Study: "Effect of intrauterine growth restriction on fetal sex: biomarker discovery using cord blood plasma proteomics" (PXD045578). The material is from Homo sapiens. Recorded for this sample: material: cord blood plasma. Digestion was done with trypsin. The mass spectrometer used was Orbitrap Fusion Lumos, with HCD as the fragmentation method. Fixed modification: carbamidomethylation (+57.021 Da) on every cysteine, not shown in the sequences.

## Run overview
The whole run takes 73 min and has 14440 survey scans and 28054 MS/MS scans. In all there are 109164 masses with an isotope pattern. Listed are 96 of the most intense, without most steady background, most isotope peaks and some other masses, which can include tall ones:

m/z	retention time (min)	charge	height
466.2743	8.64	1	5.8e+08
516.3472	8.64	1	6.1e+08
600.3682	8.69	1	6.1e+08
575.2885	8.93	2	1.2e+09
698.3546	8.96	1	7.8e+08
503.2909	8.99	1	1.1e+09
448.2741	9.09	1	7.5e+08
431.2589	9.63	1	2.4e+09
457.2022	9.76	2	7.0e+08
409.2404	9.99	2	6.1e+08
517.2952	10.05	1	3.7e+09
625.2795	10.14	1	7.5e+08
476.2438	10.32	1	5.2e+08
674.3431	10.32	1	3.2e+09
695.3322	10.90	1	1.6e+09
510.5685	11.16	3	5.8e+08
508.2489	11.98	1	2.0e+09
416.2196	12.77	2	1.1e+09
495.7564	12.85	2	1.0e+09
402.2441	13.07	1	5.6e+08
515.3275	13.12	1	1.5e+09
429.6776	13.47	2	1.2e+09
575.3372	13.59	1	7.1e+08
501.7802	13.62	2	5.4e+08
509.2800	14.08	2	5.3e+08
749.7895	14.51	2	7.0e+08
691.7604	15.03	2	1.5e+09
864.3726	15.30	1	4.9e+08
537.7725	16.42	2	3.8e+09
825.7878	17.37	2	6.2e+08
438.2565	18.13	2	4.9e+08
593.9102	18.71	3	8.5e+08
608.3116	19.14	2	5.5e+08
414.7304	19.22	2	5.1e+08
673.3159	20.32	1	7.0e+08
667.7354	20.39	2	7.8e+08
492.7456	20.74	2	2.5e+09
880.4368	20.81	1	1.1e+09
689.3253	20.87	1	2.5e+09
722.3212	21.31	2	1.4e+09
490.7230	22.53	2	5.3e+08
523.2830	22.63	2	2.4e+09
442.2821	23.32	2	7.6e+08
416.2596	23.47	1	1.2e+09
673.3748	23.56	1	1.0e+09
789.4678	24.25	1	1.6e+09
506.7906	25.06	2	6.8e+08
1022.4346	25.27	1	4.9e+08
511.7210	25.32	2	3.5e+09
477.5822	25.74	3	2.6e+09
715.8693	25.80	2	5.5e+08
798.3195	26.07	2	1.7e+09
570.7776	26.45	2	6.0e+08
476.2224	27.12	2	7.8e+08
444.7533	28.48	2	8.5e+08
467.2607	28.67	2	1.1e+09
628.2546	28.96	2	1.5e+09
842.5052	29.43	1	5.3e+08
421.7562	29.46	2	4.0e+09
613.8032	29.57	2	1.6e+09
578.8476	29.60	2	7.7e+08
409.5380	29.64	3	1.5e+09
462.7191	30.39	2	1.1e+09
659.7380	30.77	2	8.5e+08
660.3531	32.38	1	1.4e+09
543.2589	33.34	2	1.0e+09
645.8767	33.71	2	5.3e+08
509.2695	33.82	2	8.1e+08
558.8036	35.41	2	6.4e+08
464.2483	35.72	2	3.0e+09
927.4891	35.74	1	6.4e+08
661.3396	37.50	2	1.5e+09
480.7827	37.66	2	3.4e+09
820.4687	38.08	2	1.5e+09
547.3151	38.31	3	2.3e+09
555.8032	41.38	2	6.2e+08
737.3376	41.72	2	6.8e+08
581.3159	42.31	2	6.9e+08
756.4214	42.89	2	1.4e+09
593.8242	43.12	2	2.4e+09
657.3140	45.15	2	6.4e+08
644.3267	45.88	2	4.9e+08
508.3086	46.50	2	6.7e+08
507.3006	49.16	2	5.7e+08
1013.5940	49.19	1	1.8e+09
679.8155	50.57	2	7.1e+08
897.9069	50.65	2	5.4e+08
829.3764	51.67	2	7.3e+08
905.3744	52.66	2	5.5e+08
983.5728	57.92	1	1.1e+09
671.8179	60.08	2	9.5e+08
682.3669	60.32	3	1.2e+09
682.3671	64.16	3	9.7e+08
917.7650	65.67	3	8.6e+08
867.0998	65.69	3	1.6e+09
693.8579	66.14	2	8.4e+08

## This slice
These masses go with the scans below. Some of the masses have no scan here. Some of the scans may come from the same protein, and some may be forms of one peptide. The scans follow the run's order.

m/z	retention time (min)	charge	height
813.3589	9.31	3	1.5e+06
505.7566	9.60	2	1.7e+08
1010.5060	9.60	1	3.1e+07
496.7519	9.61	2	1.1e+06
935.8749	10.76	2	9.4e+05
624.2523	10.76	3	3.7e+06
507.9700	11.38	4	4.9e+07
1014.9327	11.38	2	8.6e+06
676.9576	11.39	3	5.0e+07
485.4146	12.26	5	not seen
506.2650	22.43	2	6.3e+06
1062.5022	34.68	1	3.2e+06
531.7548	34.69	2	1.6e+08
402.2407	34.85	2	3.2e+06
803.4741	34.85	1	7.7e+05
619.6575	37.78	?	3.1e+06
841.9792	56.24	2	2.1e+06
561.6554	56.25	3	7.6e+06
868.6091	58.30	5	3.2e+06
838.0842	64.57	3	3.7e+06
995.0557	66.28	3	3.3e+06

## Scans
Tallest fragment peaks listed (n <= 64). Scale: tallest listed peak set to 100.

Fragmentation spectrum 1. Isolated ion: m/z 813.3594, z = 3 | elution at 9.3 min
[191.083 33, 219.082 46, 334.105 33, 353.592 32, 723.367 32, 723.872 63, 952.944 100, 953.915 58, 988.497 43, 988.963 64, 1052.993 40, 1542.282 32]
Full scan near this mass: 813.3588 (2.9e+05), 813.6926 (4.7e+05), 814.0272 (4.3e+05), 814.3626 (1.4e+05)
Marked peaks: a2+ 191.083, b2+ 219.082, b3+ 334.105, y13++ 723.367, y18++ 952.944, y20++ 1052.993
Likeliest peptide: M(ox)ADEAGSEADHEGTHSTKRGHAK (about even)
Protein: Fibrinogen alpha chain (FGA, P02671), if the peptide is right

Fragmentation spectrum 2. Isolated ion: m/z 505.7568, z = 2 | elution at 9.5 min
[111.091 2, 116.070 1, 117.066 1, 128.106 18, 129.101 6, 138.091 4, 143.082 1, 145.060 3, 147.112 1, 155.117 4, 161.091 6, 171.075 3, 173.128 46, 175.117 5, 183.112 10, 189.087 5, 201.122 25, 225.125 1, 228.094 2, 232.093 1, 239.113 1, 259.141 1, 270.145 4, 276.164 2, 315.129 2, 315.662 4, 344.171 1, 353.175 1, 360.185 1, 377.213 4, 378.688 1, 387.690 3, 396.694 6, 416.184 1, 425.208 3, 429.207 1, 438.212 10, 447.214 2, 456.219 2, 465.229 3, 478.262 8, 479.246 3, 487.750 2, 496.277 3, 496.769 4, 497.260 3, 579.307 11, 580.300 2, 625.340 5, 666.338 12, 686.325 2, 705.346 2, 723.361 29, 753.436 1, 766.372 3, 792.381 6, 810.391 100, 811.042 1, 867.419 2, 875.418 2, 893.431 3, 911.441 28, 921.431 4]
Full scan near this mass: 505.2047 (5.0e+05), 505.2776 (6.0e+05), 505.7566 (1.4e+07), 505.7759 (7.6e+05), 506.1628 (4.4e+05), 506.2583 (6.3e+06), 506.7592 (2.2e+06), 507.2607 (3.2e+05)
Marked peaks: internal SG-CO 117.066, internal SG 145.060, internal TS-CO 161.091, internal TS-H2O 171.075, a2+ 173.128, y1+ 175.117, b2-H2O+ 183.112, internal TS 189.087, b2+ 201.122, internal SGS 232.093, y2-NH3+ 259.141, b3-H2O+ 270.145, y2+ 276.164, y7-H2O++ 353.175, y3-NH3+ 360.185, y3+ 377.213, y8-H2O++ 396.694, y9-H2O++ 447.214, y9++ 456.219, y4+ 478.262, y5+ 579.307, y6+ 666.338, y7-H2O+ 705.346, y7+ 723.361, y8-H2O+ 792.381, y8+ 810.391, y9-H2O+ 893.431, y9+ 911.441
Likeliest peptide: VTSGSTTTTR (almost certain)
Protein: Fibrinogen alpha chain (FGA, P02671)

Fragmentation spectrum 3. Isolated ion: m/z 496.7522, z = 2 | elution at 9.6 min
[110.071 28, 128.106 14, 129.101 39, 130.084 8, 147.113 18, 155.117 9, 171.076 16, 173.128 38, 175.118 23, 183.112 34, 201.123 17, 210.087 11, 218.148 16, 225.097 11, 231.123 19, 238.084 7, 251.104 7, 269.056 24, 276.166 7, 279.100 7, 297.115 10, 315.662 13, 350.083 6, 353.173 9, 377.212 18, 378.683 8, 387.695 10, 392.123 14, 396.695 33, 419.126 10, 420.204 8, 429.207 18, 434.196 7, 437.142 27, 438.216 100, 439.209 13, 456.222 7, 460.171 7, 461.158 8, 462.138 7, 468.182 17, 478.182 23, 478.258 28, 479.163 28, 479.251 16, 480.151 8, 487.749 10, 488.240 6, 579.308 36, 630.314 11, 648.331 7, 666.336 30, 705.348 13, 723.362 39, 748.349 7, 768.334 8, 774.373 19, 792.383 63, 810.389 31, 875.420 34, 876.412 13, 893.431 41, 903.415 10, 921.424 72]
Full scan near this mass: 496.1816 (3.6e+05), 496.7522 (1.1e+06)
Compared with scan 2, this peptide measures about 18.01 Da lighter. The peaks in common include scan 2's b2+, y1+, y2+, y3+, y4+, y5+, y6+ and y7+. Moved by the same mass: that scan's y8+ to 792.383, y9+ to 893.431.
Marked peaks: internal TS(-h2o) 171.076, a2+ 173.128, y1+ 175.118, b2-H2O+ 183.112, b2+ 201.123, y2+ 276.166, y3+ 377.212, y8++ 396.695, y9-H2O++ 438.216, y4+ 478.258, prec-H2O++ 487.749, prec-NH3++ 488.240, y5+ 579.308, y6-H2O+ 648.331, y6+ 666.336, y7-H2O+ 705.348, y7+ 723.362, y8-H2O+ 774.373, y8+ 792.383, y9-H2O+ 875.420, y9-NH3+ 876.412, y9+ 893.431
Likeliest peptide: VTS(-h2o)GSTTTTR (more likely than not); else VTSGS(-h2o)TTTTR (less likely)
Protein: Fibrinogen alpha chain (FGA, P02671)

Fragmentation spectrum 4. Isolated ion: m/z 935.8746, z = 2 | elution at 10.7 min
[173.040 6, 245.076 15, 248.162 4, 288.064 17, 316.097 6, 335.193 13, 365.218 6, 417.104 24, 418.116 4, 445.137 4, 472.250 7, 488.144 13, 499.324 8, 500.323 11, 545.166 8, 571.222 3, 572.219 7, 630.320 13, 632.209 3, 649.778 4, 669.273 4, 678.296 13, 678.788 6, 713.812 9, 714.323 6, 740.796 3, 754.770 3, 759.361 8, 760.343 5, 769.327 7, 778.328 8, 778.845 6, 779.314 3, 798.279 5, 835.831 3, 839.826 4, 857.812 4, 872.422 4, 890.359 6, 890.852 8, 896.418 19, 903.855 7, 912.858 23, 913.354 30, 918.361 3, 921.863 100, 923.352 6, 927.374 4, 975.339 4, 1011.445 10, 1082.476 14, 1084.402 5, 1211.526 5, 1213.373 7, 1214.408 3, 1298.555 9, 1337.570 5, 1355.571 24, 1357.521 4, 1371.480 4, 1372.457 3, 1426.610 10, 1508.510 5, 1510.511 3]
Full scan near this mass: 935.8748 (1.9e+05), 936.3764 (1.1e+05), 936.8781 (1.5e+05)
Marked peaks: y2+ 248.162, b3+ 316.097, y3+ 335.193, b4+ 445.137, y4+ 472.250, y6+ 630.320, y12++ 649.778, y13++ 678.296, y14++ 713.812, y7+ 759.361, y15-H2O++ 769.327, y15++ 778.328, y8+ 896.418, prec-NH3++ 927.374, b10+ 975.339, y9+ 1011.445, y10+ 1082.476, y11+ 1211.526, y12+ 1298.555, y13-H2O+ 1337.570, y13+ 1355.571, y14+ 1426.610
Likeliest peptide: M(ox)AD(-h2o)EAGSEADHEGTHSTK (more likely than not); else M(ox)ADE(-h2o)AGSEADHEGTHSTK (less likely)
Protein: Fibrinogen alpha chain (FGA, P02671)

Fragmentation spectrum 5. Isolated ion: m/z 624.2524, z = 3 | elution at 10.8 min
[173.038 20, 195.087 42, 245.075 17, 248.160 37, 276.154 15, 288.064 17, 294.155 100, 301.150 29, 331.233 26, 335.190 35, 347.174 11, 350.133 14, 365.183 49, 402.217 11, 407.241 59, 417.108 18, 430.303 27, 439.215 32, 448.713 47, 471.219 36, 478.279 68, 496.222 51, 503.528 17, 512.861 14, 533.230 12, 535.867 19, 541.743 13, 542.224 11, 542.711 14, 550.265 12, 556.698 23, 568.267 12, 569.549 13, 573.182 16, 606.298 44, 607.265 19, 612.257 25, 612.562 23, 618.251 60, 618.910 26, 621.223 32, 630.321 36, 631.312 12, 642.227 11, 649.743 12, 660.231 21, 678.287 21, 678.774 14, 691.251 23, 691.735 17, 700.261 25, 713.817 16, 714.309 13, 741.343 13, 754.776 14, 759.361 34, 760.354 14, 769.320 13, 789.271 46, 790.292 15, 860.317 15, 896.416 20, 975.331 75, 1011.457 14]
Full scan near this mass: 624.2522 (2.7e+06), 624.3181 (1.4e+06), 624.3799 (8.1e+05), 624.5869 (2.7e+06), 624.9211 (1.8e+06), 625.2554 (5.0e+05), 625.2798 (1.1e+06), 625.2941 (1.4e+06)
Marked peaks: y2+ 248.160, y3+ 335.190, y8++ 448.713, y10-NH3++ 533.230, y10++ 541.743, b11++ 556.698, prec-H2O+++ 618.251, b12++ 621.223, y6+ 630.321, b7-H2O+ 642.227, b13++ 649.743, b7+ 660.231, y13++ 678.287, b14-H2O++ 691.251, b14++ 700.261, y14++ 713.817, y7-H2O+ 741.343, y7+ 759.361, y15++ 769.320, b8+ 789.271, b9+ 860.317, y8+ 896.416, b10+ 975.331, y9+ 1011.457
Likeliest peptide: M(ox)ADE(-h2o)AGSEADHEGTHSTK (about even); else M(ox)AD(-h2o)EAGSEADHEGTHSTK (less likely)
Protein: Fibrinogen alpha chain (FGA, P02671)

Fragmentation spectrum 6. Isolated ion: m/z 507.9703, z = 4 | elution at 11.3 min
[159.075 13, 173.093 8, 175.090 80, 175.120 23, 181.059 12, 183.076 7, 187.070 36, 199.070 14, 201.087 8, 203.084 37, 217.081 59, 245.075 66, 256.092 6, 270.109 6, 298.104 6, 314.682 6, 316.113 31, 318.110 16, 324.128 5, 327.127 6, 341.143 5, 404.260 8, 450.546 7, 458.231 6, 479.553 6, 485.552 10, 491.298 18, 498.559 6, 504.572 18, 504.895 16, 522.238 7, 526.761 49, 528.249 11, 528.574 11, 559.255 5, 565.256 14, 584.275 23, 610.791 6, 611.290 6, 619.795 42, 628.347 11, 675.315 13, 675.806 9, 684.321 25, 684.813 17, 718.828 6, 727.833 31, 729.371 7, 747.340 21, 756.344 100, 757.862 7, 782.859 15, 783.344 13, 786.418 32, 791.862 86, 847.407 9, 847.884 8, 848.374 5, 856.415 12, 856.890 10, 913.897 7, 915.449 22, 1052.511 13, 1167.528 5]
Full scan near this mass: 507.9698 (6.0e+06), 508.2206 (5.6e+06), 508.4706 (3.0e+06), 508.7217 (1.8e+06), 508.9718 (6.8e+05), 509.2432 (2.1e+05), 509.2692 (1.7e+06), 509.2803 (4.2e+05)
Marked peaks: internal GT 159.075, internal EA-CO 173.093, a2+ 175.090, y1+ 175.120, internal EA-H2O 183.076, internal AD 187.070, internal SE-H2O 199.070, internal EA 201.087, b2+ 203.084, internal SE 217.081, internal DE 245.075, internal ADE-H2O 298.104, y5++ 314.682, internal ADE 316.113, b3+ 318.110, internal ADH 324.128, y3+ 404.260, y8++ 458.231, y13+++ 485.552, y4+ 491.298, y14+++ 504.572, y9++ 526.761, y15+++ 528.249, y10++ 584.275, y11-H2O++ 610.791, y11-NH3++ 611.290, y11++ 619.795, y5+ 628.347, y12-H2O++ 675.315, y12-NH3++ 675.806, y12++ 684.321, y13-H2O++ 718.828, y13++ 727.833, y14-H2O++ 747.340, y14++ 756.344, y15-H2O++ 782.859, y15-NH3++ 783.344, y7+ 786.418, y15++ 791.862, y16-NH3++ 847.884, y17++ 913.897, y8+ 915.449, y9+ 1052.511, y10+ 1167.528
Likeliest peptide: MADEAGSEADHEGTHSTKR (almost certain)
Protein: Fibrinogen alpha chain (FGA, P02671)

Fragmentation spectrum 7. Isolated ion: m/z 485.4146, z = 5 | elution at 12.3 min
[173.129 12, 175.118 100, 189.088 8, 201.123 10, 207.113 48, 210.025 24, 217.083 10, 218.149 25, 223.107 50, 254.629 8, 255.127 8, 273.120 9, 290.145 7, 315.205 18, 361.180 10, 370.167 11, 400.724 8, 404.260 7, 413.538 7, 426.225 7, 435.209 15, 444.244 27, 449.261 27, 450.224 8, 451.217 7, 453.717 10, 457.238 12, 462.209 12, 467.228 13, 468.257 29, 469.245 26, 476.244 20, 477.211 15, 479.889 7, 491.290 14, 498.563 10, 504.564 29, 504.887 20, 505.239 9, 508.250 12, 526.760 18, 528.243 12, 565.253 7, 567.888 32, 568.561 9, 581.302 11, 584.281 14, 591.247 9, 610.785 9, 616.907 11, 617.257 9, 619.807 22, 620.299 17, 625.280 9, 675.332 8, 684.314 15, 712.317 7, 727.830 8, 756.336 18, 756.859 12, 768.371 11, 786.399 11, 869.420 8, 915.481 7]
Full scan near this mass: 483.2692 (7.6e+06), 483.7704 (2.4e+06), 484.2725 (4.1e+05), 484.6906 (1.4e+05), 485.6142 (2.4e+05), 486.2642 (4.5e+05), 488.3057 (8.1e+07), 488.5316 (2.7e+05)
Compared with scan 6, the neutral mass is about 394.18 Da heavier. The peaks in common include that scan's y4+, y9++, y10++, y12++, y13++, y14++, y14+++ and y15+++.
Marked peaks: y1+ 175.118, a2+ 223.107, b3-H2O+ 361.180, y3+ 404.260, y11+++ 413.538, y4+ 491.290, y14+++ 504.564, y9++ 526.760, y15+++ 528.243, y10++ 584.281, y11-H2O++ 610.785, y12++ 684.314, y13++ 727.830, y14++ 756.336
Likeliest peptide: SYKM(ox)ADEAGSEADHEGTHSTKR (almost certain)
Protein: Fibrinogen alpha chain (FGA, P02671)

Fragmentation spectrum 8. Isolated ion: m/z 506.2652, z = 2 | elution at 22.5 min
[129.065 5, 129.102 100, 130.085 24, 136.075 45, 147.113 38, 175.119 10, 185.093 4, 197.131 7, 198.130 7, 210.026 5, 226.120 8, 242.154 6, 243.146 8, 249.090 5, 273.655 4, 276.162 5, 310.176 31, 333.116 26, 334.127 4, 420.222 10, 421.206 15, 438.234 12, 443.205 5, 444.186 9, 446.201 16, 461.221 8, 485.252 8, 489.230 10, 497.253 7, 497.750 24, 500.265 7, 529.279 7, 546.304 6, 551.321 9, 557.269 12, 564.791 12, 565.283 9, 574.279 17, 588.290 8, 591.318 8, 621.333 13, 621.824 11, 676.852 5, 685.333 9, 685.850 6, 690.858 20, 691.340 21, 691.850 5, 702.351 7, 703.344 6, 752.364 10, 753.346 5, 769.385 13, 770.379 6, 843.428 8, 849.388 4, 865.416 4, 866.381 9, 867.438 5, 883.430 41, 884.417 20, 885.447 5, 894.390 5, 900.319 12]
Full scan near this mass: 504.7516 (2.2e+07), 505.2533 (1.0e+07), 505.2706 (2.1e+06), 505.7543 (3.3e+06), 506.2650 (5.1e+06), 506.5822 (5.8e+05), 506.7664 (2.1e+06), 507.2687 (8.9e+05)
Marked peaks: y1-H2O+ 129.102, y1-NH3+ 130.085, imm. Y 136.075, y1+ 147.113, b2-NH3+ 226.120, b2+ 243.146, y4++ 276.162, y2+ 310.176, y3-H2O+ 420.222, y3-NH3+ 421.206, y3+ 438.234, b3-H2O+ 443.205, b3-NH3+ 444.186, internal NW(diox)I 446.201, b3+ 461.221, prec-H2O++ 497.253, prec-NH3++ 497.750, y4+ 551.321, b4-NH3+ 557.269, b5-NH3+ 685.333, b5+ 702.351, y5-NH3+ 752.364, y5+ 769.385, b6+ 865.416, y6+ 883.430
Likeliest peptide: KNW(diox)IQYK (highly likely)
Protein: Fibrinogen gamma chain (FGG, P02679)

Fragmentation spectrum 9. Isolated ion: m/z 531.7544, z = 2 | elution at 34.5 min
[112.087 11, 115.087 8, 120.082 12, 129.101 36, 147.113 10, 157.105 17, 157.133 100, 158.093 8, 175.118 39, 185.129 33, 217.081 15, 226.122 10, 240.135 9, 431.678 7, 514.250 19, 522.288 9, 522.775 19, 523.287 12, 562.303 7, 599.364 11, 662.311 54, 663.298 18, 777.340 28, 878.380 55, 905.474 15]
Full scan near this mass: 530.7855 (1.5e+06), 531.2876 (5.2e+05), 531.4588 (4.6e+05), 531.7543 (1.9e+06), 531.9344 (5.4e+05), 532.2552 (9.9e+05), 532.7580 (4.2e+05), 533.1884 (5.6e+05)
Marked peaks: imm. R-NH3 112.087, a2+ 157.133, y1-NH3+ 158.093, y1+ 175.118, b2+ 185.129, internal TD 217.081, y4-NH3+ 514.250, y5+ 662.311, y6+ 777.340, y7+ 878.380
Likeliest peptide: ALTDMPQMR (almost certain)
Protein: Fibrinogen alpha chain (FGA, P02671)

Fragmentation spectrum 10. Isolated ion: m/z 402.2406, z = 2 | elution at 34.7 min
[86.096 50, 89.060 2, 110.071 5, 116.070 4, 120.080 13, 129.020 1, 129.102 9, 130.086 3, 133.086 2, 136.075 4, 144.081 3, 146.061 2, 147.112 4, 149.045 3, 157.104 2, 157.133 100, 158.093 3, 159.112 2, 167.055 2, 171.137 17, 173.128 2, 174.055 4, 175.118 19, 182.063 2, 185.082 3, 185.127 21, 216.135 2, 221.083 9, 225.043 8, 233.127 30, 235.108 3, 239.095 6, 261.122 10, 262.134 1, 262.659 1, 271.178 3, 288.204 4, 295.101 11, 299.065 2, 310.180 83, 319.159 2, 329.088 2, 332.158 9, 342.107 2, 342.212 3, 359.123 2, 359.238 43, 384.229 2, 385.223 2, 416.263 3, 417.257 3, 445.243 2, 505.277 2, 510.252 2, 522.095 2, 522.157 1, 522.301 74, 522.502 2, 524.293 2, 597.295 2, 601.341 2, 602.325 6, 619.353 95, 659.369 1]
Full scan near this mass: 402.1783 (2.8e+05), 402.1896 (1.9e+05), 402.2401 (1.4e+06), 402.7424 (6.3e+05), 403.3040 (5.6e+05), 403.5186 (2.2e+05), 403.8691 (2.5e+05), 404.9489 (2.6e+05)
Marked peaks: imm. L/I 86.096, imm. Y 136.075, a2+ 157.133, y1-NH3+ 158.093, y1+ 175.118, b2+ 185.127, internal PY-CO 233.127, internal YA 235.108, internal PY 261.122, y2-NH3+ 271.178, y2+ 288.204, y5++ 310.180, internal PYA 332.158, y3-NH3+ 342.212, y3+ 359.238, b4+ 445.243, y4-NH3+ 505.277, y4+ 522.301, y5-NH3+ 602.325, y5+ 619.353
Likeliest peptide: AIPYALR (almost certain)
Protein: Fibrinogen gamma chain (FGG, P02679)

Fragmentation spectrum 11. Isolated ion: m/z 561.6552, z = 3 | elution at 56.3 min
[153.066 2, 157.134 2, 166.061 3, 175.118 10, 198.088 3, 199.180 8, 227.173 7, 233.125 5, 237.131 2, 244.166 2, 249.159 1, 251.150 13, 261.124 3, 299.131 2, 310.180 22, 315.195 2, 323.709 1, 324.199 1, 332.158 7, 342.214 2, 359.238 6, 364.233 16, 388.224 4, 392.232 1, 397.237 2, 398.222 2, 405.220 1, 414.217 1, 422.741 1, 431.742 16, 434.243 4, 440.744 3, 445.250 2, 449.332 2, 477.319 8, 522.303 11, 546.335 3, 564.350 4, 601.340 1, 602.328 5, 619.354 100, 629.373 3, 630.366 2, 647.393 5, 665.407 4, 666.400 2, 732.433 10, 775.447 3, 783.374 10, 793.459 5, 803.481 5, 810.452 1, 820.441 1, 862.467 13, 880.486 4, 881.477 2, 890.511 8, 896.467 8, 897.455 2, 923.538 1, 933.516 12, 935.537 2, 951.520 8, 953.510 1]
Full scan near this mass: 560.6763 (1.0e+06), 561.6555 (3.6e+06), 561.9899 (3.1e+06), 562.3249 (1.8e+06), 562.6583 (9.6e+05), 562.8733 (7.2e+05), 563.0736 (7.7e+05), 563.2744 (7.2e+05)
Compared with scan 10, the neutral mass is about 879.48 Da heavier. Recurring here: that scan's y1+, y3+, y4+, y5+ and y5++.
Marked peaks: y1+ 175.118, internal LI-CO 199.180, internal LI 227.173, b2+ 251.150, internal PY 261.124, y5++ 310.180, b6-H2O++ 324.199, internal PYA 332.158, y3-NH3+ 342.214, y3+ 359.238, b3+ 364.233, b7-H2O++ 388.224, b7++ 397.237, b8-H2O++ 431.742, b8++ 440.744, b4+ 477.319, y4+ 522.303, b5-H2O+ 546.335, b5+ 564.350, y5-NH3+ 602.328, y5+ 619.354, b6-H2O+ 647.393, b6+ 665.407, y6+ 732.433, b7-H2O+ 775.447, b7+ 793.459, y7+ 803.481, b8-H2O+ 862.467, b8+ 880.486, y8+ 890.511, b9-H2O+ 933.516, b9+ 951.520
Likeliest peptide: IHLISTQSAIPYALR (almost certain)
Protein: Fibrinogen gamma chain (FGG, P02679)

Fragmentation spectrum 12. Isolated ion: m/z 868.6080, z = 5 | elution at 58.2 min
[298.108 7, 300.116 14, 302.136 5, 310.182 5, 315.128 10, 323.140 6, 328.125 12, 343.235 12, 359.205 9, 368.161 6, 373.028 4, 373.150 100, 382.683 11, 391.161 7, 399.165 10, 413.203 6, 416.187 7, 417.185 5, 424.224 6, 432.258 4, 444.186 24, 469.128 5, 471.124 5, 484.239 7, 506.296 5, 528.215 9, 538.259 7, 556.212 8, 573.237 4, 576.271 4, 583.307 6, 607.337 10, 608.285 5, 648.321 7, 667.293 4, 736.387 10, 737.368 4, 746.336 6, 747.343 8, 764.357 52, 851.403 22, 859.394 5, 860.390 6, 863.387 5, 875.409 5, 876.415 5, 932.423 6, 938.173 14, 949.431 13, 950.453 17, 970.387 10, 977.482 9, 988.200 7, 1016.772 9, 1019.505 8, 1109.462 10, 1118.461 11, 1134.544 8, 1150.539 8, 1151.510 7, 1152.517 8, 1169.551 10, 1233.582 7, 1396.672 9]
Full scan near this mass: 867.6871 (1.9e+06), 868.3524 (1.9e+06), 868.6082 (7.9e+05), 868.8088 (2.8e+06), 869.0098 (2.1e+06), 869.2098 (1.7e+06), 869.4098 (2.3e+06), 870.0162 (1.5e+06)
Marked peaks: y2+ 310.182, y6++ 382.683, y3+ 424.224, y4+ 538.259, y5+ 667.293, y6-H2O+ 746.336, y6-NH3+ 747.343, y6+ 764.357, y8-NH3+ 932.423, y8+ 949.431, y10+ 1151.510, y10+ M+1 1152.517
Likeliest peptide: EEM(ox)TKNQVSLTCLVKGFYPSDISVEWESN(deam)GQPENNYK at M+1 (less likely); else EEM(ox)TKNQVSLTCLVKGFYPSDISVEWESNGQPENNYK at M+2 (less likely); else EEMTKNQVSLTCLVKGFYP(ox)SDISVEWESNGQPENNYK at M+2 (less likely)
Protein: Immunoglobulin heavy constant gamma 2 (IGHG2, P01859), if the peptide is right

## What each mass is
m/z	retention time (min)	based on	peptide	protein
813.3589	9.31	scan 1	M(ox)ADEAGSEADHEGTHSTKRGHAK (uncertain)	FGA, if the peptide is right
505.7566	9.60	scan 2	VTSGSTTTTR	FGA
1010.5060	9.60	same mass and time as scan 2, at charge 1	VTSGSTTTTR	FGA
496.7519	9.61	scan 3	VTS(-h2o)GSTTTTR (site uncertain)	FGA
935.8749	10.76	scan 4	M(ox)AD(-h2o)EAGSEADHEGTHSTK (site uncertain)	FGA
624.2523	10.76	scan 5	M(ox)ADE(-h2o)AGSEADHEGTHSTK (site uncertain)	FGA
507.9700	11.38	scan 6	MADEAGSEADHEGTHSTKR	FGA
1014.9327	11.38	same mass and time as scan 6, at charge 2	MADEAGSEADHEGTHSTKR	FGA
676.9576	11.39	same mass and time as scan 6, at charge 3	MADEAGSEADHEGTHSTKR	FGA
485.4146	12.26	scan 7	SYKM(ox)ADEAGSEADHEGTHSTKR	FGA
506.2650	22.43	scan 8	KNW(diox)IQYK	FGG
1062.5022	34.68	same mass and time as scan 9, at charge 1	ALTDMPQMR	FGA
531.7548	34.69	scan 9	ALTDMPQMR	FGA
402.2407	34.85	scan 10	AIPYALR	FGG
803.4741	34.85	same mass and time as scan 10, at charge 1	AIPYALR	FGG
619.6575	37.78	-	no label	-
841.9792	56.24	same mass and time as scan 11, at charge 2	IHLISTQSAIPYALR	FGG
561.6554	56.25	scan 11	IHLISTQSAIPYALR	FGG
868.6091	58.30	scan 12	EEM(ox)TKNQVSLTCLVKGFYPSDISVEWESN(deam)GQPENNYK at M+1 (only a guess)	IGHG2, if the peptide is right
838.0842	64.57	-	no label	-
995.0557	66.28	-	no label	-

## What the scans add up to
- Scans 2, 3, 4, 5, 6, 7 and 9: 5 peptides of Fibrinogen alpha chain (FGA, P02671). These scans cover residues 250-258, 449-458 and 600-621 of its 866 residues. Scan 1 may belong here too.
- Scans 8, 10 and 11: 3 peptides of Fibrinogen gamma chain (FGG, P02679). These scans cover residues 232-238 and 259-273 of its 453 residues.